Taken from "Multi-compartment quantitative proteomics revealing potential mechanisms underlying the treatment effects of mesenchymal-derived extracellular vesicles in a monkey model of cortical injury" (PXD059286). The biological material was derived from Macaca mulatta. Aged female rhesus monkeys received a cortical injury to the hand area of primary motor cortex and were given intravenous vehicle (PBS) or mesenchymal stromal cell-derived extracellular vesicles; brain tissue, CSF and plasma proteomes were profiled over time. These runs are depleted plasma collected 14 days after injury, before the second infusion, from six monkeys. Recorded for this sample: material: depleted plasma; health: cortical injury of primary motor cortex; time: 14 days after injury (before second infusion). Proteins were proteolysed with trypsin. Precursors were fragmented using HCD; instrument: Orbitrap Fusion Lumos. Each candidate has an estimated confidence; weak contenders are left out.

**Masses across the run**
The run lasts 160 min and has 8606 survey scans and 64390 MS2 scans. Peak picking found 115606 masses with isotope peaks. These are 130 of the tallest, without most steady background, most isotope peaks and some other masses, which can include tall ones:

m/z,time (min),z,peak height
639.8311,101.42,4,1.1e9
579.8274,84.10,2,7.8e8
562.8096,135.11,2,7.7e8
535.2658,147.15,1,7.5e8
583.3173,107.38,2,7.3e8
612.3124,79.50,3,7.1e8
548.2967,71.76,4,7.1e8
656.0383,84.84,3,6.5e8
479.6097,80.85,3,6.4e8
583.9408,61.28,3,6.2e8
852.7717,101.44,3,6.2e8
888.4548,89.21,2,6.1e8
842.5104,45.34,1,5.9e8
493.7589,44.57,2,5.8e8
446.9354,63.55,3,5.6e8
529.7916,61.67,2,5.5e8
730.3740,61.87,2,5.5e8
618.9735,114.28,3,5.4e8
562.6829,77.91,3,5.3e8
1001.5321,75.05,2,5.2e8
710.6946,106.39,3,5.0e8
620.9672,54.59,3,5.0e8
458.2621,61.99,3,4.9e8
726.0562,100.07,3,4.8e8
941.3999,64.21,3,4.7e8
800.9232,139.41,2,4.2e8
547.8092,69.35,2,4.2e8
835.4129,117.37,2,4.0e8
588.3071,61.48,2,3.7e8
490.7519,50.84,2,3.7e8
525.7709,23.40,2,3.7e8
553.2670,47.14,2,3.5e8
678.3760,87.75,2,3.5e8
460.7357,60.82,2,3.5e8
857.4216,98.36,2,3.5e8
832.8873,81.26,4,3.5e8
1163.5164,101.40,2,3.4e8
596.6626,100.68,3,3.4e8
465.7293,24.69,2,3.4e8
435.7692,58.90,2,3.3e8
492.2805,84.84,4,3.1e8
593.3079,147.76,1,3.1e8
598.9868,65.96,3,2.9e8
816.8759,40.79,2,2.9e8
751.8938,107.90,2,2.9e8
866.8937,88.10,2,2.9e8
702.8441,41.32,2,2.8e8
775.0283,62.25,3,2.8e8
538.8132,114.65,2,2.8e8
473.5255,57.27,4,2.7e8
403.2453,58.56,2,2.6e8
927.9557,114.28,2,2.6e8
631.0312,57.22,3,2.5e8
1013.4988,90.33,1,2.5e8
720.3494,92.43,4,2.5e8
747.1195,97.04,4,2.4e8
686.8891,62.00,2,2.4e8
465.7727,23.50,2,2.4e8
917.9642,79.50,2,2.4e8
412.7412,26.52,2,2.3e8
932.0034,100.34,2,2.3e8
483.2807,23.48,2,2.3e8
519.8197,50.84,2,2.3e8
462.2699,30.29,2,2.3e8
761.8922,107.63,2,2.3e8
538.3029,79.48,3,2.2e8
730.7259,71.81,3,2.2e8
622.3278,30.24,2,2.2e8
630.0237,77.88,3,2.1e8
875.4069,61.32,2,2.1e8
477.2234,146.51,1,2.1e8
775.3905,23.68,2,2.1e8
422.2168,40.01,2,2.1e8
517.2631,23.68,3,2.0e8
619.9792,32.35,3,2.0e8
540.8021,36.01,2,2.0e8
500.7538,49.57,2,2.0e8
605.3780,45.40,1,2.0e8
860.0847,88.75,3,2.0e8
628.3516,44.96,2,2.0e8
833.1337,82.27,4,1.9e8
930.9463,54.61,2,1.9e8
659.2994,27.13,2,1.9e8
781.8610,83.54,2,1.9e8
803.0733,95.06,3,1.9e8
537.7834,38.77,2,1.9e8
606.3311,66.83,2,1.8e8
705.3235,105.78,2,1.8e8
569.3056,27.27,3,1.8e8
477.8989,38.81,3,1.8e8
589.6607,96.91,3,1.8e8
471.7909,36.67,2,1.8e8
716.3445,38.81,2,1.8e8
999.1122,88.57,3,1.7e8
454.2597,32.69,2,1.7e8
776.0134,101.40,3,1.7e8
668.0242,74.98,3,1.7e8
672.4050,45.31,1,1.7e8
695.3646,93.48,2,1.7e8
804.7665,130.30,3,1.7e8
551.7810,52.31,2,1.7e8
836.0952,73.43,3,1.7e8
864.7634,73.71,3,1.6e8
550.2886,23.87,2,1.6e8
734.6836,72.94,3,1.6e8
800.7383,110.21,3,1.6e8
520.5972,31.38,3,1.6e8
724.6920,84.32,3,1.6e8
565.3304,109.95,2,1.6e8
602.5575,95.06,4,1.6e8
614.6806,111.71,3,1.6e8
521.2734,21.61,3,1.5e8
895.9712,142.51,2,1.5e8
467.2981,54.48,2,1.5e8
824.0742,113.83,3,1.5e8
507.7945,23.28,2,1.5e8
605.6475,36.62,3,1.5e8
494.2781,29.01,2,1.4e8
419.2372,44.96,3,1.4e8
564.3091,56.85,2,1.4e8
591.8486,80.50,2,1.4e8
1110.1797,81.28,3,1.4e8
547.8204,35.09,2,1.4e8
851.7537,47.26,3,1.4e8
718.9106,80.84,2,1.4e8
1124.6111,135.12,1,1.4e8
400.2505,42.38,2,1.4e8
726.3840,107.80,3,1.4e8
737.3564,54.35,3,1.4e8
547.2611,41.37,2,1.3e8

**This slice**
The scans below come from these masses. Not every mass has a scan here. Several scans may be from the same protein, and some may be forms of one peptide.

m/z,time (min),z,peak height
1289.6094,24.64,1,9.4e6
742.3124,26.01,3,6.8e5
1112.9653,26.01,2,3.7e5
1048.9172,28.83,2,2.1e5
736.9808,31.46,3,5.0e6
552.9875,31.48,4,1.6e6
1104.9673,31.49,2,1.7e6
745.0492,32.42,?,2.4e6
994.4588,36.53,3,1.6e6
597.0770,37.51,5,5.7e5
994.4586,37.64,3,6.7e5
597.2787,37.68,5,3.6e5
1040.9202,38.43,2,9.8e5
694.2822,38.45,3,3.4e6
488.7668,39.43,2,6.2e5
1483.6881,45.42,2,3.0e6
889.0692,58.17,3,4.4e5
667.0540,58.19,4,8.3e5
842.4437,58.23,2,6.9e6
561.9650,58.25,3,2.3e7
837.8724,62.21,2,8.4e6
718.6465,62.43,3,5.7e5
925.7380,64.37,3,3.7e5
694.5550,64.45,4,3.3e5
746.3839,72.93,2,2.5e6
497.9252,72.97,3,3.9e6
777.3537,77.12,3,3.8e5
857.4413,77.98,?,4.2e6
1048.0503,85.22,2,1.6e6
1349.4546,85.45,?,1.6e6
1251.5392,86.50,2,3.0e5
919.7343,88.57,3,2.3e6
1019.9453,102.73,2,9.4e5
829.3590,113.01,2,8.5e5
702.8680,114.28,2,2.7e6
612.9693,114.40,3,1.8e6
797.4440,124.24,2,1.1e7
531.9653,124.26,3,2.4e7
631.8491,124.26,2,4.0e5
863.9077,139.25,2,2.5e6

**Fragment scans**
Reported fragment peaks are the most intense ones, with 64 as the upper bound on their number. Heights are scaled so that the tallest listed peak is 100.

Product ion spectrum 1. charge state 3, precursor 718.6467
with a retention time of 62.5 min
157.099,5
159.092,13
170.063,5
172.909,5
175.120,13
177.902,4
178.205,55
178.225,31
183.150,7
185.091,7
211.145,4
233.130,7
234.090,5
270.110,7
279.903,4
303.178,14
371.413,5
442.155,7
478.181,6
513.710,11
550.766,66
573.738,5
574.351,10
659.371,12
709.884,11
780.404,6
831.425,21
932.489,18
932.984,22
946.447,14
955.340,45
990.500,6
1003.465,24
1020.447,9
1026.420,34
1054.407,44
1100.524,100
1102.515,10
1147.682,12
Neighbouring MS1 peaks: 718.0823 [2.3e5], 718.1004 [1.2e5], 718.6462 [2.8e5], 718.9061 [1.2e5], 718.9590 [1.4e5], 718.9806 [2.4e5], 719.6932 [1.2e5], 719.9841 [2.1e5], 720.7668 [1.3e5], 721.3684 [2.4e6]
Fragment ions: y_1 +R 175.120, y_5 659.371, y_7 +GD 831.425, y_8 +D 946.447, y_9 +G 1003.465, y_10 +P 1100.524, y_10++ 550.766, b_7 955.340, b_7++ 478.181, b_8 +V 1054.407, a_8 1026.420, internal-GV 157.099, internal-PGD 270.110, internal-PGDGD 442.155
Candidate peptides:
* EC(cam)REYC(cam)GVPGDGDEELLR: 90%

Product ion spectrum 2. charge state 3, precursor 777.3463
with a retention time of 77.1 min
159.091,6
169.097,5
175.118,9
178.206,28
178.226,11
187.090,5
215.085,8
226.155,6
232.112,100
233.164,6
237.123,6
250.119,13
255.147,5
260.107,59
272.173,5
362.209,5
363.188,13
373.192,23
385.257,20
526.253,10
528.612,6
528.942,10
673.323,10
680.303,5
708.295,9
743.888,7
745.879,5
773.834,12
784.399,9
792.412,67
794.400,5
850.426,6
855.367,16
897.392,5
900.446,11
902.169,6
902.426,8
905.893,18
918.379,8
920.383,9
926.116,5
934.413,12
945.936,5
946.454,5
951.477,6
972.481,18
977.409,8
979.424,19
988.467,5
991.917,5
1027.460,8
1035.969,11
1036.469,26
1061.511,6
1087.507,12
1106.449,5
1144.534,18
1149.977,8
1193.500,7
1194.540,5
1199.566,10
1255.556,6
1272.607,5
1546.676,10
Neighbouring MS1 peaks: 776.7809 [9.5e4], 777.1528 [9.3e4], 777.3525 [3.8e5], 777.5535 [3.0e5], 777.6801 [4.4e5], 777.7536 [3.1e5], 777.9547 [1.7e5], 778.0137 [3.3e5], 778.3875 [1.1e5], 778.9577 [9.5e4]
Fragment ions: y_3 +SEK 363.188, y_4 +Y 526.253, y_5 +F 673.323, y_8 +GNK 972.481, y_9 +N(deam) 1087.507, y_10 +G 1144.534, y_14 1546.676, y_14++ 773.834, y_15++ +Y 855.367, y_16++ +T 905.893, y_17++ +F 979.424, y_18++ +L 1035.969, b_2 +C(cam)V 260.107, b_3 +L 373.192, y_6-NH3 784.399, y_11-NH3 1255.556, y_12-NH3++ 708.295, y_18-NH3++ 1027.460, a_2 232.112, internal-LFT 362.209, y_18++ isotope 1036.469
Candidate peptides:
* C(cam)VLFTYGGC(cam)QGN(deam)GNKFYSEK: 99%

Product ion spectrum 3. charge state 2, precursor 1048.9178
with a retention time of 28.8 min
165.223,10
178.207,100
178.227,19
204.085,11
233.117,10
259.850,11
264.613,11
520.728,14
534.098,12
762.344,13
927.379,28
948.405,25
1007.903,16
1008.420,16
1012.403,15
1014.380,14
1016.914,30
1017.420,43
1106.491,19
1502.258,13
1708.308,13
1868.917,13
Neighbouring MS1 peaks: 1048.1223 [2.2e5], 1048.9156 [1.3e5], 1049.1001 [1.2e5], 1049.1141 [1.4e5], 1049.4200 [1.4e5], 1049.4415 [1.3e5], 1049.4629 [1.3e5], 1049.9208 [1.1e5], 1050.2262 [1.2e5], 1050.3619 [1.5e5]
Fragment ions: y_9 1012.403, b_8 927.379, b_9 +S 1014.380, y_9-CH4SO 948.405, precursor-CH4SO++ 1016.914, precursor-CH4SO++ isotope 1017.420
Candidate peptides:
* EDSC(cam)QLGHSAGPC(cam)MGM(ox)TSR: 30%
* EDSC(cam)QLGHSAGPC(cam)M(ox)GMTSR: 30%
The fragments leave the site open.

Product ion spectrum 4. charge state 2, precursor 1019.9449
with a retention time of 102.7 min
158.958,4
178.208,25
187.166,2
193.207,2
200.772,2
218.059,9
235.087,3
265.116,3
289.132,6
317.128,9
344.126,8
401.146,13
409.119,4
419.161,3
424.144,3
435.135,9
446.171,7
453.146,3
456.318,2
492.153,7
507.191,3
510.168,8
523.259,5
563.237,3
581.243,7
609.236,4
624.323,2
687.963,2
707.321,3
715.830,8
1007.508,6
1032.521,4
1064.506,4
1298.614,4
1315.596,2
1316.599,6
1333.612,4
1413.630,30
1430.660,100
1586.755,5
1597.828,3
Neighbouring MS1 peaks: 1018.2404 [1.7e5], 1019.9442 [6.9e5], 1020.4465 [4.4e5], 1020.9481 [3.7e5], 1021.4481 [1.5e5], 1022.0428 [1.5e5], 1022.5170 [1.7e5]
Fragment ions: y_4 523.259, y_8 1007.508, y_12 1333.612, y_13 +P 1430.660, y_13++ 715.830, y_15 +GV 1586.755, b_3 +EYC(cam) 453.146, b_4 +G 510.168, b_5 +V 609.236, y_12-H2O 1315.596, y_12-NH3 1316.599, y_13-NH3 1413.630, y_13-NH3++ 707.321, b_3-H2O 435.135, b_4-H2O 492.153, a_2 265.116, a_5 581.243, internal-C(cam)G 218.059, internal-C(cam)GV 317.128
Candidate peptides:
* EYC(cam)GVPGD(-h2o)GDEELLRFSN: 20%
* EYC(cam)GVPGDGD(-h2o)EELLRFSN: 20%
The fragments leave the site open.

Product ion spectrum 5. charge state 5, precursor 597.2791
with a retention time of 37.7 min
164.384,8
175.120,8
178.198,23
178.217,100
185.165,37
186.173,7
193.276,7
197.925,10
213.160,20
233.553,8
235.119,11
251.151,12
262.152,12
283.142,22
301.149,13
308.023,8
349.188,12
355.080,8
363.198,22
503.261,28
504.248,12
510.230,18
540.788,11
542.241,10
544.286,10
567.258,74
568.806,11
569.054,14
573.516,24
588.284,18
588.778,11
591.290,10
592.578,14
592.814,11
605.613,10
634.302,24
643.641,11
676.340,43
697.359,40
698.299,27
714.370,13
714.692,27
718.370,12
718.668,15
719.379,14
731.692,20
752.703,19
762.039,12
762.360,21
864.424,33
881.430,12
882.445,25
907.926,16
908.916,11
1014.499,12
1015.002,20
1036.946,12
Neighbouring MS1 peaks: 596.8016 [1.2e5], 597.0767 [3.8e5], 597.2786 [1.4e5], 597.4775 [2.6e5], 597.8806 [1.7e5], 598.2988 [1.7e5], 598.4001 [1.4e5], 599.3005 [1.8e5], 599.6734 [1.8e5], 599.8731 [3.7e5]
Fragment ions: y_1 +R 175.120, y_2 +S 262.152, y_3 +T 363.198, y_4 +M(ox) 510.230, y_5 +G 567.258, y_6 +M 698.299, b_2 +LV 213.160, b_19+++ 676.340, b_21+++ +PC(cam) 762.039, y_5-CH4SO 503.261, y_6-CH4SO 634.302, a_2 185.165
Candidate peptides:
* LVTDVTKKEDSC(cam)QLGHSAGPC(cam)MGM(ox)TSR picked at isotope +1: 90%

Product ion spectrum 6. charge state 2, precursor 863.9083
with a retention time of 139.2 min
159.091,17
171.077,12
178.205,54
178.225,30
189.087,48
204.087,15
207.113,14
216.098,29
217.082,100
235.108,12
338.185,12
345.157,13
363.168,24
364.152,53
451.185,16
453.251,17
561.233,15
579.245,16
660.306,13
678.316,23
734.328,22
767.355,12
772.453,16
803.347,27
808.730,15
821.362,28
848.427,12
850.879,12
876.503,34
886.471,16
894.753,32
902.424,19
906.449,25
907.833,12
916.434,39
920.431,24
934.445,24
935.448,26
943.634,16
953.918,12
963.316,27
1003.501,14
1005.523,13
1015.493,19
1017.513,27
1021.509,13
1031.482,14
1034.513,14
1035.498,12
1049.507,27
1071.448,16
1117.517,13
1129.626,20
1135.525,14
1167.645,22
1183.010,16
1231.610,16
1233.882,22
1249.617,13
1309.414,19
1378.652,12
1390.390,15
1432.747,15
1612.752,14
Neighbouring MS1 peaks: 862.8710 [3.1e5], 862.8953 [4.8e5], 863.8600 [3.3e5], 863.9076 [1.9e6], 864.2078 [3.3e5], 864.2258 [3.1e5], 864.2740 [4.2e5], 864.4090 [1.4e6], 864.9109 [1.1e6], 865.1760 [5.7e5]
Fragment ions: y_4 453.251, y_7 +FFT 848.427, y_9 +SN 1049.507, b_2 +SE 217.082, b_3 +F 364.152, b_4 +S 451.185, b_5 +Q 579.245, b_6 +V 678.316, y_9-H2O 1031.482, b_5-H2O 561.233, b_6-H2O 660.306, a_2 189.087, internal-HSL 338.185, internal-FSQ-H2O 345.157, internal-FSQ 363.168
Candidate peptides:
* SEFSQVSNFFTHSLP: 99%

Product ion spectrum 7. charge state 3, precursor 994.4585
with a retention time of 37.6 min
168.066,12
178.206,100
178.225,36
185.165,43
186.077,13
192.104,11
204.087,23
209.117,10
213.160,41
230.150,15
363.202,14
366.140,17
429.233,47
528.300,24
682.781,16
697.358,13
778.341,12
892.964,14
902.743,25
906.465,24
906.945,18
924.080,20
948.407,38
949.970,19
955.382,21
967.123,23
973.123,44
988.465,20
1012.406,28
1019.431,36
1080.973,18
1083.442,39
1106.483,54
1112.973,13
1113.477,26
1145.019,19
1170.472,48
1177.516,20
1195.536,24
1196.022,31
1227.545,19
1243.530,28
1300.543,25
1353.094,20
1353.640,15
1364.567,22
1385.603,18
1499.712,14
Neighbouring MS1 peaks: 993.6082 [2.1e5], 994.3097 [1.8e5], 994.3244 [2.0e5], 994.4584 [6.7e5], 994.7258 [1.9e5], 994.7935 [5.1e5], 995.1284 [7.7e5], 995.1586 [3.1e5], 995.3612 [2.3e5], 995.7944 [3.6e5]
Fragment ions: y_3 +TSR 363.202, y_8 955.382, y_9 +G 1012.406, y_10 +A 1083.442, y_11 +S 1170.472, y_13 +GH 1364.567, y_13++ 682.781, y_20++ 1112.973, y_22++ +TK 1227.545, b_2 +LV 213.160, b_4 +TD 429.233, b_5 +V 528.300, b_16++ 906.465, b_17++ +S 949.970, y_9-CH4SO 948.407, y_11-CH4SO 1106.483, y_12-CH4SO 1243.530, y_20-CH4SO++ 1080.973, y_22-CH4SO++ 1195.536, a_2 185.165, precursor-CH4SO+++ 973.123, precursor-H2O+++ 988.465, y_20++ isotope 1113.477
Candidate peptides:
* LVTDVTKKEDSC(cam)QLGHSAGPC(cam)M(ox)GMTSR: 50%
* LVTDVTKKEDSC(cam)QLGHSAGPC(cam)MGM(ox)TSR: 35%
The fragments leave the site open.

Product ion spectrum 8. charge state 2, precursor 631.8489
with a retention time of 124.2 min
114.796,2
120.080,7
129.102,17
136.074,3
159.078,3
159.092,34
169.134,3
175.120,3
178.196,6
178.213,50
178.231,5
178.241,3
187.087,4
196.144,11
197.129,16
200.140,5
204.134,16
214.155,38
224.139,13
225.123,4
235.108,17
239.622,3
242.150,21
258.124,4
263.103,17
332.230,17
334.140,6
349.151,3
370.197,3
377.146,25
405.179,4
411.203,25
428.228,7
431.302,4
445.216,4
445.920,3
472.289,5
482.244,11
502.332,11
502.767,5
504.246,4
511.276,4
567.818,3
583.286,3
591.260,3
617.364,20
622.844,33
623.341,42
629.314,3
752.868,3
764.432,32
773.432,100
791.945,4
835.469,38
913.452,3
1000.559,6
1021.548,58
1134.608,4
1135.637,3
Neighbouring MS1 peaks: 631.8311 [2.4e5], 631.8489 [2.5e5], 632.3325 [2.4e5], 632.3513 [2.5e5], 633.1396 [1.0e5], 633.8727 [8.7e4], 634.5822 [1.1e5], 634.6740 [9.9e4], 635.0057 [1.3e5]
Fragment ions: y_2 +GK 204.134, y_3 +K 332.230, y_4 +V 431.302, y_5 +A 502.332, y_6 +D 617.364, y_7 +F 764.432, y_8 +A 835.469, y_9 +W 1021.548, y_9++ 511.276, y_10++ +L 567.818, b_2 +QL 242.150, b_3 +W 428.228, y_1-H2O 129.102, y_9-NH3++ 502.767, b_2-H2O 224.139, b_2-NH3 225.123, b_3-NH3 411.203, b_4-NH3 482.244, b_5-NH3 629.314, b_8-H2O 913.452, a_2 214.155, precursor-H2O++ 622.844, precursor-NH3++ 623.341, internal-FD-CO 235.108, internal-WA 258.124, internal-FD 263.103, internal-AFD 334.140, internal-AFDA 405.179, imm(F) 120.080, imm(W) 159.092
Candidate peptides:
* QLWAFDAVKGK: 99%

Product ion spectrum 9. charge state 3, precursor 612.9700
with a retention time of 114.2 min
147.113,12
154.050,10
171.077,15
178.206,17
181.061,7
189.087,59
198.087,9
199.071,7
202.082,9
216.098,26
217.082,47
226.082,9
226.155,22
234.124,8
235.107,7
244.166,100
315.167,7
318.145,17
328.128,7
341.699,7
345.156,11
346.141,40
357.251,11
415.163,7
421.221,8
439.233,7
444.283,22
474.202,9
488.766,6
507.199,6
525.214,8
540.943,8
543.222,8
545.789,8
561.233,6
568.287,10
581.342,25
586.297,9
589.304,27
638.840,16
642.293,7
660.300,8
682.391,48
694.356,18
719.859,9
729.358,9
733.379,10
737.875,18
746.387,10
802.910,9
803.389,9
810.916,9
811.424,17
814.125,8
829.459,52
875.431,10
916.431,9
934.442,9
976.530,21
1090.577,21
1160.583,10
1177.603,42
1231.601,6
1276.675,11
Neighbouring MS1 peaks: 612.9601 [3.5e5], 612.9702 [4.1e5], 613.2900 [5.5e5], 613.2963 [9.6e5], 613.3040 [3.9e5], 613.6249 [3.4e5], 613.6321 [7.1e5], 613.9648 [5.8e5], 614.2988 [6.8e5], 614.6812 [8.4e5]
Fragment ions: y_1 +K 147.113, y_2 +P 244.166, y_3 +L 357.251, y_4 +S 444.283, y_5 +H 581.342, y_6 +T 682.391, y_6++ 341.699, y_7 +F 829.459, y_8 +F 976.530, y_8++ 488.766, y_9 +N 1090.577, y_9++ 545.789, y_10 +S 1177.603, y_10++ 589.304, y_11 +V 1276.675, y_11++ 638.840, y_14++ +FS(-h2o)Q 810.916, y_14+++ 540.943, y_15++ +E 875.431, b_2 +SE 217.082, b_5 +FS(-h2o)Q 561.233, b_6 +V 660.300, y_2-H2O 226.155, y_10-NH3 1160.583, y_12-NH3++ 694.356, b_2-H2O 199.071, b_3-H2O 346.141, b_4-H2O 415.163, b_5-H2O 543.222, b_6-H2O 642.293, a_2 189.087, internal-S(-h2o)Q 198.087, internal-SN 202.082, internal-QVS 315.167, internal-FS(-h2o)Q 345.156, internal-THSL 439.233, internal-EFS(-h2o)Q 474.202, y_14++ isotope 811.424
Candidate peptides:
* SEFS(-h2o)QVSNFFTHSLPK: 15%
* S(-h2o)EFSQVSNFFTHSLPK: 15%
* SE(-h2o)FSQVSNFFTHSLPK: 15%
The fragments leave the site open.

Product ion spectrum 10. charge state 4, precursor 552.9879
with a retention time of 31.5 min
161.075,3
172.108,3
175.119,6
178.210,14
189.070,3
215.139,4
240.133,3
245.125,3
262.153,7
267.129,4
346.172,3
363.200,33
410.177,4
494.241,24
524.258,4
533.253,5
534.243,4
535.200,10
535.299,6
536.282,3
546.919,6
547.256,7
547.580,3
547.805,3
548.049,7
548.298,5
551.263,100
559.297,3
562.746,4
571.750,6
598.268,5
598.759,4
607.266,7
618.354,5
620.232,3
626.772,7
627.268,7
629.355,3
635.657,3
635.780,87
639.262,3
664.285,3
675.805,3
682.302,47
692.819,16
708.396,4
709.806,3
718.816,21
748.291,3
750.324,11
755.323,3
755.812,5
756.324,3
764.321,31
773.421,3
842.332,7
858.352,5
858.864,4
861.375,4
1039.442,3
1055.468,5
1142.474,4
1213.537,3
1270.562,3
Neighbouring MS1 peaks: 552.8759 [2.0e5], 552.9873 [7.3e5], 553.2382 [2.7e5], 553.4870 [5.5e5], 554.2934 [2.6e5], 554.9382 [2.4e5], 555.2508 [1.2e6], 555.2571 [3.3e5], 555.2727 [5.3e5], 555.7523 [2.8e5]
Fragment ions: y_1 +R 175.119, y_2 +S 262.153, y_3 +T 363.200, y_4 +M 494.241, y_5 +G 551.263, y_6 +M 682.302, y_7 +C(cam) 842.332, b_5 620.232, b_6 +Q 748.291, b_7 +L 861.375, b_9 +GH 1055.468, b_10++ +S 571.750, b_11 +A 1213.537, b_11++ 607.266, b_12 +G 1270.562, b_12++ 635.780, b_14++ +PC(cam) 764.321, b_16++ +MG 858.352, y_2-NH3 245.125, y_3-NH3 346.172, y_5-H2O 533.253, y_5-NH3 534.243, y_5-H2O++ 267.129, y_6-H2O 664.285, b_2-H2O 240.133, b_10-H2O++ 562.746, b_11-H2O++ 598.268, b_11-NH3++ 598.759, b_12-H2O++ 626.772, b_12-NH3++ 627.268, b_14-H2O++ 755.323, b_14-NH3++ 755.812, internal-MG-CO 161.075, internal-MG 189.070
Candidate peptides:
* KEDSC(cam)QLGHSAGPC(cam)MGMTSR: 99%

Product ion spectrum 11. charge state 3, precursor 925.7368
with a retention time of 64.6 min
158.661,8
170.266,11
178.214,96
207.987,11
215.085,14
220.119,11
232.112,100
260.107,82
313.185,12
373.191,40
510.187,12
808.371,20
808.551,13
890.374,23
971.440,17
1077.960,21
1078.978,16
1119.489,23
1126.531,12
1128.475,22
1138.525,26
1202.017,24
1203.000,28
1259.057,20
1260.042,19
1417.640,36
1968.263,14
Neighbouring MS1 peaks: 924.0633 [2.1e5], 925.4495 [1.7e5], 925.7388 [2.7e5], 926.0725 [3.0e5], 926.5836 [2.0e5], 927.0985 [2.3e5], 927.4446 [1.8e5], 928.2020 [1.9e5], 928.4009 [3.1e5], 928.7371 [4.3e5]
Relative to scan 2, the neutral mass is about 445.17 Da heavier. Recurring here: that scan's b_2 and b_3. Shifted by that mass, divided by the ion's charge: that scan's y_3 to 808.371 (y_6 here), y_4 to 971.440 (y_7 here), y_8 to 1417.640 (y_11 here), y_15++ to 1077.960 (y_18++ here), y_16++ to 1128.475 (y_19++ here).
Fragment ions: y_6 808.371, y_7 +Y 971.440, y_11 1417.640, y_18++ 1077.960, y_19++ +T 1128.475, y_20++ +F 1202.017, b_2 +C(cam)V 260.107, b_3 +L 373.191, y_19-H2O++ 1119.489, a_2 232.112
Candidate peptides:
* C(cam)VLFTYGGC(cam)QGN(deam)GNKFYSEKEC(cam)R: 85%
* C(cam)VLFTYGGC(cam)QGNGN(deam)KFYSEKEC(cam)R: 5%
The fragments leave the site open.

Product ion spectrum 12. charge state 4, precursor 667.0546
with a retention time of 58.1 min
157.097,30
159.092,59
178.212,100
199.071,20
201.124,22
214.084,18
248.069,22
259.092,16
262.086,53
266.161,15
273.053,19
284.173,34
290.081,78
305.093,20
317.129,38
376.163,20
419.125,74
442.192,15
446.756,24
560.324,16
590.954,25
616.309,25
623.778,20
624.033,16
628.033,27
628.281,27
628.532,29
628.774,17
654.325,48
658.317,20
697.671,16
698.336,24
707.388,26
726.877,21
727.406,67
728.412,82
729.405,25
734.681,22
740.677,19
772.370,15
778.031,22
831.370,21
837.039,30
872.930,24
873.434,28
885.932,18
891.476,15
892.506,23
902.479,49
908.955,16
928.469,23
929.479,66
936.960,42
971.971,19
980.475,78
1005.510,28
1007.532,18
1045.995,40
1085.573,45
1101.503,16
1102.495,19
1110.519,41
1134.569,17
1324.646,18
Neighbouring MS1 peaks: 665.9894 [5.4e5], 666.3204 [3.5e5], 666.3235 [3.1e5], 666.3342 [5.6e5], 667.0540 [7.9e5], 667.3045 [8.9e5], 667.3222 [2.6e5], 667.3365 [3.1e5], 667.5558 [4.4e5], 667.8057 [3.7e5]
Fragment ions: y_2 +HK 284.173, y_4 +LY 560.324, y_5 +F 707.388, y_7 +GK 892.506, y_7++ 446.756, y_8 +D 1007.532, y_11 +TDT 1324.646, y_12++ +K 726.877, y_14++ +YE 872.930, y_16++ +GA 936.960, y_17++ +S 980.475, y_18++ +M 1045.995, y_18+++ 697.671, y_19++ +E 1110.519, y_19+++ 740.677, y_21+++ +C(cam)E 837.039, y_21++++ 628.033, b_2 +GV 157.097, b_3 +C(cam) 317.129, y_2-H2O 266.161, y_17-NH3++ 971.971, y_19-H2O++ 1101.503, internal-C(cam)EE 419.125, y_21++++ isotope 628.281, y_21++++ 2nd isotope 628.532, y_14++ isotope 873.434
Candidate peptides:
* GVC(cam)EEMSGAYEKTDTDGKFLYHK: 99%

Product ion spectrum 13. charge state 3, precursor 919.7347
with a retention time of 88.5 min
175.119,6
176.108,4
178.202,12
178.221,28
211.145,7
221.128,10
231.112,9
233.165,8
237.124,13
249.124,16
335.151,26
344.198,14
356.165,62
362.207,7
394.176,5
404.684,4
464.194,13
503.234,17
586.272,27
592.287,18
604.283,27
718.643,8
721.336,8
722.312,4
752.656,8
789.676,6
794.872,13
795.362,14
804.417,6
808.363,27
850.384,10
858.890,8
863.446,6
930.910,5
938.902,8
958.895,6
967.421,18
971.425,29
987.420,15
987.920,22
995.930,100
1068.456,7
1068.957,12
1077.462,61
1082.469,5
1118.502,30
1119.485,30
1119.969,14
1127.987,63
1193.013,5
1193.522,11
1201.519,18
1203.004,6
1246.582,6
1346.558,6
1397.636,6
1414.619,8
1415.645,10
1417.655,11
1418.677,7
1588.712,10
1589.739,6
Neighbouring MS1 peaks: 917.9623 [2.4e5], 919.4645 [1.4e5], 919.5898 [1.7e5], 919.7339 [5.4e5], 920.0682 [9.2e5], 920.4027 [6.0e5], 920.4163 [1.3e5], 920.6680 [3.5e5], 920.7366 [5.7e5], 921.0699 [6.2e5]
Fragment ions: nothing assigned
Candidate peptides: no peptide assigned

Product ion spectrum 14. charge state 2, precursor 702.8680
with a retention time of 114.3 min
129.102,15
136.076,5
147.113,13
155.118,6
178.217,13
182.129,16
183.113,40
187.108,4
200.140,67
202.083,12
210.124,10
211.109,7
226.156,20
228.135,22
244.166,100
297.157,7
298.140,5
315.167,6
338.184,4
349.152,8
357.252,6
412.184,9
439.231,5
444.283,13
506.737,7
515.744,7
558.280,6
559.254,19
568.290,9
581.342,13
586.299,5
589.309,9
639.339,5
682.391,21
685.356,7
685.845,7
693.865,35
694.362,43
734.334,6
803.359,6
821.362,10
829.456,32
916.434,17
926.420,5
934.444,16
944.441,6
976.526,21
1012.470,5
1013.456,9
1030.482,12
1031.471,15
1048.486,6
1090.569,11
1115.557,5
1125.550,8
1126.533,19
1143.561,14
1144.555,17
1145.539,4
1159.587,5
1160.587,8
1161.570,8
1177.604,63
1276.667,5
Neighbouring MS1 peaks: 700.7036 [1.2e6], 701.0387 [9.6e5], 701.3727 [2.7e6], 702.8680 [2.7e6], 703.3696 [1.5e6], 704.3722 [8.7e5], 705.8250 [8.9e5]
Fragment ions: y_1 +K 147.113, y_2 +P 244.166, y_3 +L 357.252, y_4 +S 444.283, y_5 +H 581.342, y_6 +T 682.391, y_7 +F 829.456, y_8 +F 976.526, y_9 +N 1090.569, y_10 +S 1177.604, y_10++ 589.309, y_11 +V 1276.667, b_2 +QV 228.135, b_3 +S 315.167, b_9 1048.486, b_10 +L 1161.570, y_1-H2O 129.102, y_2-H2O 226.156, y_10-H2O 1159.587, y_10-NH3 1160.587, b_2-H2O 210.124, b_2-NH3 211.109, b_3-H2O 297.157, b_3-NH3 298.140, b_4-NH3 412.184, b_5-NH3 559.254, b_9-H2O 1030.482, b_9-NH3 1031.471, b_9-H2O++ 515.744, b_10-H2O 1143.561, b_10-NH3 1144.555, a_2 200.140, precursor-H2O++ 693.865, precursor-NH3++ 694.362, internal-VS 187.108, internal-SN 202.083, internal-HSL 338.184, internal-SNF 349.152, internal-THSL 439.231
Candidate peptides:
* QVSNFFTHSLPK: 99%

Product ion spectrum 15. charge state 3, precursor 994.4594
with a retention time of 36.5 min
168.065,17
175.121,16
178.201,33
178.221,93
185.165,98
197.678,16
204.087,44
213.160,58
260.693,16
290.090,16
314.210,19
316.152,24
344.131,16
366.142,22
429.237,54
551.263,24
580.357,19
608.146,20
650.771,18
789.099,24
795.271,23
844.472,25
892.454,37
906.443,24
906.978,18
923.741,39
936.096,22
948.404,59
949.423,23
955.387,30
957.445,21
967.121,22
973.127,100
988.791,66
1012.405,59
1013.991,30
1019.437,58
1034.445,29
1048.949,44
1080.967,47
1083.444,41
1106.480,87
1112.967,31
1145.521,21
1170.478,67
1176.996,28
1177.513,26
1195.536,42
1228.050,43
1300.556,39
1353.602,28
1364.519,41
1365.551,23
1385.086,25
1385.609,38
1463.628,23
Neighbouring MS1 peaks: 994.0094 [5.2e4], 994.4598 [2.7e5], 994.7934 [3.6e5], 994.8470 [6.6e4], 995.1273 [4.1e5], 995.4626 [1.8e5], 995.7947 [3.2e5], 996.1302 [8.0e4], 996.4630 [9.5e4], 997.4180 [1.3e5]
Fragment ions: y_1 +R 175.121, y_5 551.263, y_8 +PC(cam)M(ox) 955.387, y_9 +G 1012.405, y_10 +A 1083.444, y_11 +S 1170.478, y_20++ 1112.967, y_21++ +K 1176.996, y_25++ 1385.086, y_25+++ 923.741, b_2 +LV 213.160, b_3 +T 314.210, b_4 +D 429.237, b_16++ 906.443, b_19++ +SAG 1013.991, y_9-CH4SO 948.404, y_10-CH4SO 1019.437, y_11-CH4SO 1106.480, y_13-CH4SO 1300.556, y_20-CH4SO++ 1080.967, a_2 185.165, precursor-CH4SO+++ 973.127, precursor-NH3+++ 988.791, internal-VTD 316.152
Candidate peptides:
* LVTDVTKKEDSC(cam)QLGHSAGPC(cam)M(ox)GMTSR: 85%
* LVTDVTKKEDSC(cam)QLGHSAGPC(cam)MGM(ox)TSR: 5%
The fragments leave the site open.

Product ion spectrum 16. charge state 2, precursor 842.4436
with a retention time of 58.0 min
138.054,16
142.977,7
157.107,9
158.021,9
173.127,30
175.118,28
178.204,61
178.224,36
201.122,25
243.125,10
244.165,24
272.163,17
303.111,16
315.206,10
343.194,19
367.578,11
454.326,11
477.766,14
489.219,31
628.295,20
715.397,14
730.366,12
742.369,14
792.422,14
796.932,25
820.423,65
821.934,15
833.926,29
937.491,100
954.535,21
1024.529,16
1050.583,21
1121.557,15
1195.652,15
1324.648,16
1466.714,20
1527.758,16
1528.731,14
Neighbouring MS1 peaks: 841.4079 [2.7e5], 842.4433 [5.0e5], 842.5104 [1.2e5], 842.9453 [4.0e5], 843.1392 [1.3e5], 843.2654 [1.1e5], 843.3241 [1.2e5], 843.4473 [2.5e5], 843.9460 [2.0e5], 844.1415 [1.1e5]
Fragment ions: y_1 +R 175.118, y_4 +GPC(cam) 489.219, y_8 954.535, y_8++ 477.766, y_13++ 742.369, b_2 +TV 201.122, b_3 +A 272.163, b_4 +A 343.194, b_11 1195.652, y_1-H2O 157.107, y_5-NH3 628.295, y_8-NH3 937.491, y_9-NH3 1050.583, y_11-NH3 1324.648, y_13-NH3 1466.714, a_2 173.127, a_3 244.165, precursor-NH3++ 833.926, internal-AAC(cam) 303.111
Candidate peptides:
* TVAAC(cam)NLPIVRGPC(cam)R: 90%

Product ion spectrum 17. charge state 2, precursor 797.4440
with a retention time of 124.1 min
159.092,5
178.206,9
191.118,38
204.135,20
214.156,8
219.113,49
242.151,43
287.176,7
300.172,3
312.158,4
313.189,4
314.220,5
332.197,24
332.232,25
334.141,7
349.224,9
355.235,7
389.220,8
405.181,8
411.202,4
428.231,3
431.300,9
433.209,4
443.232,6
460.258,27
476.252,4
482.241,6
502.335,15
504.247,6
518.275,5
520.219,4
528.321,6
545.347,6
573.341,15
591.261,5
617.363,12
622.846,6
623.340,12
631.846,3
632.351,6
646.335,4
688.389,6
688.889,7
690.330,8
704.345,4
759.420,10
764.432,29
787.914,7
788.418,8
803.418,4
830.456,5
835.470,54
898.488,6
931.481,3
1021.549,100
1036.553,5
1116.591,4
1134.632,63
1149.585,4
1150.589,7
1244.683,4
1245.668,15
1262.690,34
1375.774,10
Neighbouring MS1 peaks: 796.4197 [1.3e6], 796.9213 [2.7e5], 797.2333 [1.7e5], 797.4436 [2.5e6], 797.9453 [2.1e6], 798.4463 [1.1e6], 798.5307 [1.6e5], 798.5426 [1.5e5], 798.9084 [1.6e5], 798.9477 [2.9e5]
Compared with scan 8, this peptide measures about 331.19 Da heavier. The two peak together, so the shorter may have broken off the longer in the ion source. Recurring here: scan 8's y_2, y_3, y_4, y_5, y_6, y_7, y_8 and y_9. Shifted by that mass: that scan's b_2 to 573.341 (b_5 here), b_3 to 759.420 (b_6 here).
Fragment ions: y_2 +GK 204.135, y_3 +K 332.232, y_4 +V 431.300, y_5 +A 502.335, y_6 +D 617.363, y_7 +F 764.432, y_8 +A 835.470, y_9 +W 1021.549, y_10 +L 1134.632, y_11 +Q 1262.690, y_11++ 631.846, y_12 +I 1375.774, y_12++ 688.389, b_2 +AF 219.113, b_3 +I 332.197, b_4 +Q 460.258, b_5 +L 573.341, b_6 +W 759.420, b_7 +A 830.456, y_3-H2O 314.220, y_11-H2O 1244.683, y_11-NH3 1245.668, y_11-H2O++ 622.846, y_11-NH3++ 623.340, b_4-NH3 443.232, a_2 191.118, a_5 545.347, internal-IQ-CO 214.156, internal-IQ 242.151, internal-LW 300.172, internal-AFD 334.141, internal-IQL 355.235, internal-FIQ 389.220, internal-AFDA 405.181, internal-QLW 428.231, internal-FDAV 433.209, internal-LWAF 518.275, internal-WAFD 520.219, imm(W) 159.092, y_12++ isotope 688.889
Candidate peptides:
* AFIQLWAFDAVKGK: 99%

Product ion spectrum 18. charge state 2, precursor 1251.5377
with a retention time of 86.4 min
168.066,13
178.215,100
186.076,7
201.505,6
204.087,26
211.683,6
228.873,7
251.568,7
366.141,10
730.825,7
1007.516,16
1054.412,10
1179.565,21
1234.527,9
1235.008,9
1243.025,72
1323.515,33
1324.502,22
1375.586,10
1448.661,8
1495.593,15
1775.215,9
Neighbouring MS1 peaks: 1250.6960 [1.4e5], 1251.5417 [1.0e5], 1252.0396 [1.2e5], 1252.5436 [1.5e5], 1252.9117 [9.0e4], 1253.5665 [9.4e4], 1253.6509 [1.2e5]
Against scan 1, this peptide measures about 348.14 Da heavier. Recurring here: scan 1's b_8. Moved by the same mass: that scan's y_5 to 1007.516 (y_8 here), y_7 to 1179.565 (y_10 here), y_10 to 1448.661 (y_13 here).
Fragment ions: y_8 1007.516, y_10 +GD 1179.565, y_13 +PGD 1448.661, b_8 1054.412, b_11 +PGD 1323.515, precursor-NH3++ 1243.025
Candidate peptides:
* EC(cam)REYC(cam)GVPGDGDEELLRFSN: 60%

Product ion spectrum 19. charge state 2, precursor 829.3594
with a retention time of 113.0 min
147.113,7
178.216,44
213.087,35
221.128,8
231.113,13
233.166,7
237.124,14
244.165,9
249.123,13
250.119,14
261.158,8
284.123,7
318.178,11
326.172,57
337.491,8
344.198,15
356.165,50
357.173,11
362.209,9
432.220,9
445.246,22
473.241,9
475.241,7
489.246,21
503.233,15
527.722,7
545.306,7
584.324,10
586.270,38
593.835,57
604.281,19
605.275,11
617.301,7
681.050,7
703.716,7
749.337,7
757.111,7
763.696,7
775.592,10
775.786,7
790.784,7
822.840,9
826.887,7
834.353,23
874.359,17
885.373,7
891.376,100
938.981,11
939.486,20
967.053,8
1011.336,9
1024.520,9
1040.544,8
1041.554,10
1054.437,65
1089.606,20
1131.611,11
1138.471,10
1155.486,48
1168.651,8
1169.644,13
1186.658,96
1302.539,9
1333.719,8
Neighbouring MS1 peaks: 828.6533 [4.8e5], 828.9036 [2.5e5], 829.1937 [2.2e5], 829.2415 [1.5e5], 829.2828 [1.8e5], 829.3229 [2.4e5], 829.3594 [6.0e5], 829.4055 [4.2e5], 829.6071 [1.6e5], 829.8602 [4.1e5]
Fragment ions: y_1 +K 147.113, y_2 +N 261.158, y_3 +G 318.178, y_4 +N 432.220, y_5 +G 489.246, y_6 +Q 617.301, y_8 +GC(cam) 834.353, y_9 +G 891.376, y_10 +Y 1054.437, y_10++ 527.722, y_11 +T 1155.486, b_3 +C(pyrocam)VL 356.165, b_4 +F 503.233, b_5 +T 604.281, b_5-H2O 586.270, b_6-H2O 749.337, a_4 475.241, internal-FT-CO 221.128, internal-FT-H2O 231.113, internal-FT 249.123, internal-LFT-H2O 344.198, internal-LFT 362.209
Candidate peptides:
* C(pyrocam)VLFTYGGC(cam)QGNGNK: 70%

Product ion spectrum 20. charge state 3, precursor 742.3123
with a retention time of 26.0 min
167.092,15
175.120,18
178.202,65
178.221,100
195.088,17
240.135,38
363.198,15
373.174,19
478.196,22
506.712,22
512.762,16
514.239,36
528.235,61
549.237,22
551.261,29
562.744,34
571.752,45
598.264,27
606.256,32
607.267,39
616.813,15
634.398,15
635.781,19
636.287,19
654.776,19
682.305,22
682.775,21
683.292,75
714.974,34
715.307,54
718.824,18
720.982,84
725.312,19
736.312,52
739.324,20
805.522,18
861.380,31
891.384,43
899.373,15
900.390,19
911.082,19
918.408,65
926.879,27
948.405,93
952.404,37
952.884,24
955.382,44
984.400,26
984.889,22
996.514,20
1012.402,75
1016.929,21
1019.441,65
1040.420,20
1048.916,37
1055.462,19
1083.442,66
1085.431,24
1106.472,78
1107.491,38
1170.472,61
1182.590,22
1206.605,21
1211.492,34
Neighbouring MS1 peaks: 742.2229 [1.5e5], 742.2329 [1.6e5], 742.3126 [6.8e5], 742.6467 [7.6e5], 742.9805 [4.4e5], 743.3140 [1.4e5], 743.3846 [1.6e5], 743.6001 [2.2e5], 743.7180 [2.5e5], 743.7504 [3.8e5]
Compared with scan 10, the neutral mass is about 15.99 Da heavier. The peaks in common include that scan's b_7, b_9, b_10++, b_11++, b_12++, y_1, y_3 and y_5.
Fragment ions: y_1 +R 175.120, y_3 +TS 363.198, y_5 +GM 551.261, y_8 +PC(cam)M(ox) 955.382, y_8++ 478.196, y_9 +G 1012.402, y_9++ 506.712, y_10 +A 1083.442, y_11 +S 1170.472, y_13++ +GH 682.775, y_14++ +L 739.324, y_17++ +SC(cam)Q 926.879, y_18++ +D 984.400, y_19++ +E 1048.916, b_3 +KED 373.174, b_7 861.380, b_8 +G 918.408, b_9 +H 1055.462, b_9++ 528.235, b_10++ +S 571.752, b_11++ +A 607.267, b_12++ +G 635.781, y_8-CH4SO 891.384, y_9-CH4SO 948.405, y_10-CH4SO 1019.441, y_11-CH4SO 1106.472, y_18-CH4SO++ 952.404, y_19-NH3++ 1040.420, b_2-H2O 240.135, b_8-H2O 900.390, b_10-H2O++ 562.744, b_11-H2O++ 598.264, precursor-CH4SO+++ 720.982, precursor-H2O+++ 736.312, internal-GH-CO 167.092, internal-GH 195.088, b_12++ isotope 636.287
Candidate peptides:
* KEDSC(cam)QLGHSAGPC(cam)M(ox)GMTSR: 95%

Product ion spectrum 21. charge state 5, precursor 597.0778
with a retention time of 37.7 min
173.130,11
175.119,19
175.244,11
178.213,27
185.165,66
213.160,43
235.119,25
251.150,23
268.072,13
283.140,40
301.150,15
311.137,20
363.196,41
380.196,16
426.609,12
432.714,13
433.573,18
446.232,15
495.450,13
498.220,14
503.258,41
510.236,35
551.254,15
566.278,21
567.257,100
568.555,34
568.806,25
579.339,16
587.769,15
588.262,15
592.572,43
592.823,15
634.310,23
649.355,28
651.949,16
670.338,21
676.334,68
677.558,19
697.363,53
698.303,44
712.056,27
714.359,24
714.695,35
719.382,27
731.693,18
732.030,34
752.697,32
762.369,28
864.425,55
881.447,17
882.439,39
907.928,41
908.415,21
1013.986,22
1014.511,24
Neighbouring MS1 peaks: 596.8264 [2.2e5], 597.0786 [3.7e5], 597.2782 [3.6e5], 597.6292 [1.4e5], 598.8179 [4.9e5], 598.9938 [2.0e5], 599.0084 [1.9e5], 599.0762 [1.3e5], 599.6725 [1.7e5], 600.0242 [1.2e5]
The same neutral mass as scan 15, at another charge. A modification may sit on another residue here, which would move the fragments between the two sites. Recurring here: scan 15's b_2, b_19++ and y_1.
Fragment ions: y_1 +R 175.119, y_3 +TS 363.196, y_4 +M(ox) 510.236, y_5 +G 567.257, y_6 +M 698.303, b_2 +LV 213.160, b_19++ 1013.986, b_19+++ 676.334, y_5-CH4SO 503.258, a_2 185.165
Candidate peptides:
* LVTDVTKKEDSC(cam)QLGHSAGPC(cam)MGM(ox)TSR: 85%

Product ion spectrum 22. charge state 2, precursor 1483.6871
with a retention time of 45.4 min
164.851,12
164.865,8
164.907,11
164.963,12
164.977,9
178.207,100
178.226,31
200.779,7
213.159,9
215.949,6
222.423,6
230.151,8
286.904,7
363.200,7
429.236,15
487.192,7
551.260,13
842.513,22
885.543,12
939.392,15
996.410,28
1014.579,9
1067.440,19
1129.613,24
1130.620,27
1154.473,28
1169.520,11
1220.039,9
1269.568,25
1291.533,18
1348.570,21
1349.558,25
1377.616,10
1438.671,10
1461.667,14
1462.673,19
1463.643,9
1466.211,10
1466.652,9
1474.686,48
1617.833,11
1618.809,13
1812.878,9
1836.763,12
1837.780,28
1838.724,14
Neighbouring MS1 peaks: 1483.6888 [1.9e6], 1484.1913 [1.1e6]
Fragment ions: y_3 +TSR 363.200, y_5 +GM 551.260, y_8 +PC(cam)M 939.392, y_9 +G 996.410, y_10 +A 1067.440, y_11 +S 1154.473, y_12 +H 1291.533, y_13 +G 1348.570, y_14 +L 1461.667, y_17 +SC(cam)Q 1836.763, b_2 +LV 213.159, b_4 +TD 429.236, b_8 885.543, b_9 +E 1014.579, b_10 +D 1129.613, b_14 1617.833, precursor-NH3++ 1474.686, b_10 isotope 1130.620, y_14 isotope 1462.673, y_17 isotope 1837.780
Candidate peptides:
* LVTDVTKKEDSC(cam)QLGHSAGPC(cam)MGMTSR picked at isotope +1: 75%
* LVTDVTKKEDSC(cam)Q(deam)LGHSAGPC(cam)MGMTSR: 25%
Either deamidation, or the instrument picked a heavier isotope.

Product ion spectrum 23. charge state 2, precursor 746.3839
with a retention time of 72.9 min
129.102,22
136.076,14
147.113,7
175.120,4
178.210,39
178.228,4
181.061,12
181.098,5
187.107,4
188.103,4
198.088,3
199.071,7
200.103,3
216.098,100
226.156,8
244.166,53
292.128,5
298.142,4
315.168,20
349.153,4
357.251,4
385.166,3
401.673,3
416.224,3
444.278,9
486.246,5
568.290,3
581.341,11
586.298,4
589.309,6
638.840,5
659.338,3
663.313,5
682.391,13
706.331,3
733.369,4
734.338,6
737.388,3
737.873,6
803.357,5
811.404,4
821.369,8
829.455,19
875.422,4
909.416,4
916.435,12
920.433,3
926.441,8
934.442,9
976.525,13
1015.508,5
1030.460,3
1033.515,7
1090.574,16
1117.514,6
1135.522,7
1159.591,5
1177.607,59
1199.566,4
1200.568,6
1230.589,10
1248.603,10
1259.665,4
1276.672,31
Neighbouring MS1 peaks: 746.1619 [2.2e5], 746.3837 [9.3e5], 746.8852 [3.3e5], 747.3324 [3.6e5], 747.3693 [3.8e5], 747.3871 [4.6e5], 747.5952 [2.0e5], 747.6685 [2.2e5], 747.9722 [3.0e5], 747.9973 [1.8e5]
Compared with scan 14, this peptide measures about 87.03 Da heavier. Recurring here: scan 14's y_5, y_6, y_7, y_8, y_9, y_10, y_10++ and y_11. Moved by the same mass: that scan's b_2 to 315.168 (b_3 here), b_9 to 1135.522 (b_10 here), b_10 to 1248.603 (b_11 here).
Fragment ions: y_1 +K 147.113, y_2 +P 244.166, y_3 +L 357.251, y_4 +S 444.278, y_5 +H 581.341, y_6 +T 682.391, y_7 +F 829.455, y_8 +F 976.525, y_9 +N 1090.574, y_10 +S 1177.607, y_10++ 589.309, y_11 +V 1276.672, y_11++ 638.840, b_2 +SQ 216.098, b_3 +V 315.168, b_6 +SNF 663.313, b_10 1135.522, b_11 +L 1248.603, y_1-H2O 129.102, y_2-H2O 226.156, y_10-H2O 1159.591, b_2-H2O 198.088, b_2-NH3 199.071, b_3-NH3 298.142, b_10-H2O 1117.514, b_11-H2O 1230.589, a_2 188.103, precursor-H2O++ 737.388, precursor-NH3++ 737.873, internal-VS 187.107, internal-SNF 349.153
Candidate peptides:
* SQVSNFFTHSLPK: 99%

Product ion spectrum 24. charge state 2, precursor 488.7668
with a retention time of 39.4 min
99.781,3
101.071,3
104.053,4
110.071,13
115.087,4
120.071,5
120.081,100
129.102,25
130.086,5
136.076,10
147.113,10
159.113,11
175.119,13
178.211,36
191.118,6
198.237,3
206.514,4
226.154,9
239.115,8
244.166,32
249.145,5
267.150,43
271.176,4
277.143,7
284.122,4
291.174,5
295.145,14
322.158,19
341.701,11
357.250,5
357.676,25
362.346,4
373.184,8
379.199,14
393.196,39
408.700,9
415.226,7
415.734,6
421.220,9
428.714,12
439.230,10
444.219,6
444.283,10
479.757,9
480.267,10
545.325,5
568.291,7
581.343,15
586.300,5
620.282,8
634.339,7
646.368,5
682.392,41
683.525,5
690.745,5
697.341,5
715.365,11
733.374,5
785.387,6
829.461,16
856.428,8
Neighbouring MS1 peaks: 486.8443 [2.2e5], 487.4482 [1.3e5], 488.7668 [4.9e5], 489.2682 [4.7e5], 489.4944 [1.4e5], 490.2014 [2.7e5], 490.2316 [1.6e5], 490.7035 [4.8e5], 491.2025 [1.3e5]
Against scan 14, the neutral mass is about 428.20 Da lighter. Shared peaks include scan 14's y_1, y_2, y_3, y_4, y_5, y_6 and y_7. Moved by the same mass: that scan's b_9 to 620.282 (b_5 here), b_10 to 733.374 (b_6 here).
Fragment ions: y_1 +K 147.113, y_2 +P 244.166, y_3 +L 357.250, y_4 +S 444.283, y_5 +H 581.343, y_5++ 291.174, y_6 +T 682.392, y_6++ 341.701, y_7 +F 829.461, y_7++ 415.226, b_2 +FF 295.145, b_5 +THS 620.282, b_6 +L 733.374, y_1-H2O 129.102, y_1-NH3 130.086, y_2-H2O 226.154, b_6-H2O 715.365, a_2 267.150, precursor-H2O++ 479.757, internal-TH 239.115, internal-THSL 439.230, imm(H) 110.071, imm(F) 120.081
Candidate peptides:
* FFTHSLPK: 99%

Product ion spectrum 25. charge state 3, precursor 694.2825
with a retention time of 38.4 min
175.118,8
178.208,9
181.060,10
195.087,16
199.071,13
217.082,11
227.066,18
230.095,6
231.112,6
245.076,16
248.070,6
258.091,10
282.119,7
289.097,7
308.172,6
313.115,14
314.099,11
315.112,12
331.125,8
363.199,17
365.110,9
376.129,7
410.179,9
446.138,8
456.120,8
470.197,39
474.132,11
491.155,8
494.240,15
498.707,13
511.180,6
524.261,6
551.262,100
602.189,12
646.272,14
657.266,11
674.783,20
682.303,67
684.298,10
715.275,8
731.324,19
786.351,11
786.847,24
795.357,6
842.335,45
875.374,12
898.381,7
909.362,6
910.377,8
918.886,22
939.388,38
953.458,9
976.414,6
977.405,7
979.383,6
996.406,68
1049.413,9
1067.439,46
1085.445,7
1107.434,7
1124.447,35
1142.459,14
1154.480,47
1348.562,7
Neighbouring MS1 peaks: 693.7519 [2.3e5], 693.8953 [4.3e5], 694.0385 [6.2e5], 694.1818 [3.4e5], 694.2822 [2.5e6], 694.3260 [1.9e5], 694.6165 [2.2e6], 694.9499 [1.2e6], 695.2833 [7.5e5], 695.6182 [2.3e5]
Compared with scan 10, the neutral mass is about 128.10 Da lighter. Shared peaks include scan 10's y_1, y_3, y_4, y_5, y_6 and y_7. Moved by the same mass: that scan's b_11 to 1085.445 (b_10 here), b_12 to 1142.459 (b_11 here).
Fragment ions: y_1 +R 175.118, y_3 +TS 363.199, y_4 +M 494.240, y_5 +G 551.262, y_6 +M 682.303, y_7 +C(cam) 842.335, y_8 +P 939.388, y_8++ 470.197, y_9 +G 996.406, y_9++ 498.707, y_10 +A 1067.439, y_11 +S 1154.480, y_12++ +H 646.272, y_13 +G 1348.562, y_13++ 674.783, y_14++ +L 731.324, y_15++ +Q 795.357, y_16++ +C(cam) 875.374, y_17++ +S 918.886, b_2 +ED 245.076, b_10 1085.445, b_11 +G 1142.459, y_9-NH3 979.383, y_15-H2O++ 786.351, y_15-NH3++ 786.847, y_17-NH3++ 910.377, b_2-H2O 227.066, b_3-H2O 314.099, b_4-H2O 474.132, b_5-H2O 602.189, b_6-H2O 715.275, b_8-H2O 909.362, b_11-H2O 1124.447, a_2 217.082, internal-GH 195.087, internal-PC(cam)-CO 230.095, internal-SC(cam) 248.070, internal-PC(cam) 258.091, internal-GHS 282.119, internal-C(cam)Q 289.097, internal-LGH 308.172, internal-GPC(cam) 315.112, internal-SC(cam)Q 376.129, internal-DSC(cam)Q 491.155
Candidate peptides:
* EDSC(cam)QLGHSAGPC(cam)MGMTSR: 99%

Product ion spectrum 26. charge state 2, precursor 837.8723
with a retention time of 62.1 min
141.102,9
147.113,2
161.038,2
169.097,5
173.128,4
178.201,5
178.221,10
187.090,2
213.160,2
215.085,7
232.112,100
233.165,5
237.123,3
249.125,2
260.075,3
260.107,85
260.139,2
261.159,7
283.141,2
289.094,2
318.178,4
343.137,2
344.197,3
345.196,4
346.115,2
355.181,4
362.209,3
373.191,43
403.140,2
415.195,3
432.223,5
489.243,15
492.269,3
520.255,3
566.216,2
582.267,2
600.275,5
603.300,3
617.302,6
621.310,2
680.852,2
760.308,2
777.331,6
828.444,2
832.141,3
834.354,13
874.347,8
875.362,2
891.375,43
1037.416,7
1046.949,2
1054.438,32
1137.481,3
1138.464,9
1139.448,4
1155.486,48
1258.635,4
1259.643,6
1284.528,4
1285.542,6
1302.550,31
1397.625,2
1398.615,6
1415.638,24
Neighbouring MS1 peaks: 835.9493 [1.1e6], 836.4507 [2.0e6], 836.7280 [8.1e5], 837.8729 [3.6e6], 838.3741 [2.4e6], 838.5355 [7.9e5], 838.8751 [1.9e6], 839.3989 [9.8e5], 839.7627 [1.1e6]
Compared with scan 2, the neutral mass is about 655.29 Da lighter. The peaks in common include that scan's b_2 and b_3. Shifted by that mass: scan 2's y_9 to 432.223 (y_4 here), y_10 to 489.243 (y_5 here), y_14 to 891.375 (y_9 here).
Fragment ions: y_1 +K 147.113, y_2 +N 261.159, y_3 +G 318.178, y_4 +N 432.223, y_5 +G 489.243, y_6 +Q 617.302, y_7 +C(cam) 777.331, y_8 +G 834.354, y_9 +G 891.375, y_10 +Y 1054.438, y_11 +T 1155.486, y_12 +F 1302.550, y_13 +L 1415.638, b_2 +C(cam)V 260.107, b_3 +L 373.191, b_4 +F 520.255, b_5 +T 621.310, y_4-NH3 415.195, y_6-NH3 600.275, y_7-NH3 760.308, y_9-NH3 874.347, y_10-NH3 1037.416, y_11-H2O 1137.481, y_11-NH3 1138.464, y_13-H2O 1397.625, y_13-NH3 1398.615, b_3-H2O 355.181, b_5-H2O 603.300, a_2 232.112, a_3 345.196, internal-VL 213.160, internal-FT 249.125, internal-GNGN 343.137, internal-LFT-H2O 344.197, internal-LFT 362.209, internal-GGC(cam)Q 403.140
Candidate peptides:
* C(cam)VLFTYGGC(cam)QGNGNK: 99%

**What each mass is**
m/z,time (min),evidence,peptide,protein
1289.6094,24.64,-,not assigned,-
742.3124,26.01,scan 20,KEDSC(cam)QLGHSAGPC(cam)M(ox)GMTSR,Protein AMBP (G7NG46)
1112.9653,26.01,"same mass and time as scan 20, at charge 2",KEDSC(cam)QLGHSAGPC(cam)M(ox)GMTSR,Protein AMBP (G7NG46)
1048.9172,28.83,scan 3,EDSC(cam)QLGHSAGPC(cam)MGM(ox)TSR (only a guess),"Protein AMBP (G7NG46), if the peptide is right"
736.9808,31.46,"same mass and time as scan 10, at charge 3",KEDSC(cam)QLGHSAGPC(cam)MGMTSR,Protein AMBP (G7NG46)
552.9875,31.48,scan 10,KEDSC(cam)QLGHSAGPC(cam)MGMTSR,Protein AMBP (G7NG46)
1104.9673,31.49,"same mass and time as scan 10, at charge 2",KEDSC(cam)QLGHSAGPC(cam)MGMTSR,Protein AMBP (G7NG46)
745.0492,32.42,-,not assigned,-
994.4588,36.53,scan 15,LVTDVTKKEDSC(cam)QLGHSAGPC(cam)M(ox)GMTSR (site uncertain),Protein AMBP (G7NG46)
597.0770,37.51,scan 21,LVTDVTKKEDSC(cam)QLGHSAGPC(cam)MGM(ox)TSR,Protein AMBP (G7NG46)
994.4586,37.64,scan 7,LVTDVTKKEDSC(cam)QLGHSAGPC(cam)M(ox)GMTSR (site uncertain),Protein AMBP (G7NG46)
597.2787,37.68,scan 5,LVTDVTKKEDSC(cam)QLGHSAGPC(cam)MGM(ox)TSR picked at isotope +1,Protein AMBP (G7NG46)
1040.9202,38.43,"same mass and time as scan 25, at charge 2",EDSC(cam)QLGHSAGPC(cam)MGMTSR,Protein AMBP (G7NG46)
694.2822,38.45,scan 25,EDSC(cam)QLGHSAGPC(cam)MGMTSR,Protein AMBP (G7NG46)
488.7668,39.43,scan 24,FFTHSLPK,Histidine-rich glycoprotein (G7MJ28)
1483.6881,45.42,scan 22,LVTDVTKKEDSC(cam)QLGHSAGPC(cam)MGMTSR picked at isotope +1 (uncertain),Protein AMBP (G7NG46)
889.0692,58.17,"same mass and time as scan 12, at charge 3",GVC(cam)EEMSGAYEKTDTDGKFLYHK,Protein AMBP (G7NG46)
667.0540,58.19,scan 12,GVC(cam)EEMSGAYEKTDTDGKFLYHK,Protein AMBP (G7NG46)
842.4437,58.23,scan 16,TVAAC(cam)NLPIVRGPC(cam)R,Protein AMBP (G7NG46)
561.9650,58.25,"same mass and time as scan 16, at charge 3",TVAAC(cam)NLPIVRGPC(cam)R,Protein AMBP (G7NG46)
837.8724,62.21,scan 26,C(cam)VLFTYGGC(cam)QGNGNK,Protein AMBP (G7NG46)
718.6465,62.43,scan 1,EC(cam)REYC(cam)GVPGDGDEELLR,Protein AMBP (G7NG46)
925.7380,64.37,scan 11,C(cam)VLFTYGGC(cam)QGN(deam)GNKFYSEKEC(cam)R (site uncertain),Protein AMBP (G7NG46)
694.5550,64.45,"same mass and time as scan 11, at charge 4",C(cam)VLFTYGGC(cam)QGN(deam)GNKFYSEKEC(cam)R (site uncertain),Protein AMBP (G7NG46)
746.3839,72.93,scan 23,SQVSNFFTHSLPK,Histidine-rich glycoprotein (G7MJ28)
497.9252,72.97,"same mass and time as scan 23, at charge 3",SQVSNFFTHSLPK,Histidine-rich glycoprotein (G7MJ28)
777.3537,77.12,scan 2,C(cam)VLFTYGGC(cam)QGN(deam)GNKFYSEK,Protein AMBP (G7NG46)
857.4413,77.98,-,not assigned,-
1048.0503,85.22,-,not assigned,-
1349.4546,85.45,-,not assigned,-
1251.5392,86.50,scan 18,EC(cam)REYC(cam)GVPGDGDEELLRFSN (uncertain),"Protein AMBP (G7NG46), if the peptide is right"
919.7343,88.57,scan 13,not assigned,-
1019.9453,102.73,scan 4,EYC(cam)GVPGD(-h2o)GDEELLRFSN (only a guess),"Protein AMBP (G7NG46), if the peptide is right"
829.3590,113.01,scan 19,C(pyrocam)VLFTYGGC(cam)QGNGNK (uncertain),"Protein AMBP (G7NG46), if the peptide is right"
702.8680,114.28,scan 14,QVSNFFTHSLPK,Histidine-rich glycoprotein (G7MJ28)
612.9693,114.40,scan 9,SEFS(-h2o)QVSNFFTHSLPK (only a guess),"Histidine-rich glycoprotein (G7MJ28), if the peptide is right"
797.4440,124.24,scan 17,AFIQLWAFDAVKGK,Protein AMBP (G7NG46)
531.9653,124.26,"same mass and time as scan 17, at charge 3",AFIQLWAFDAVKGK,Protein AMBP (G7NG46)
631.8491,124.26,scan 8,QLWAFDAVKGK,Protein AMBP (G7NG46)
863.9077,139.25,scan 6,SEFSQVSNFFTHSLP,Histidine-rich glycoprotein (G7MJ28)

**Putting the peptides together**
- Scans 1, 2, 5, 7, 8, 10, 11, 12, 15, 16, 17, 20, 21, 22, 25 and 26: 11 peptides of Protein AMBP (EGK_07399, G7NG46). These scans cover residues 89-111, 220-246 and 283-349 of its 352 residues. Scans 3, 4, 18 and 19 may belong here too.
- Scans 6, 14, 23 and 24: 4 peptides of Histidine-rich glycoprotein (EGK_11809, G7MJ28). These scans cover residues 505-520 of its 520 residues. Scan 9 may belong here too.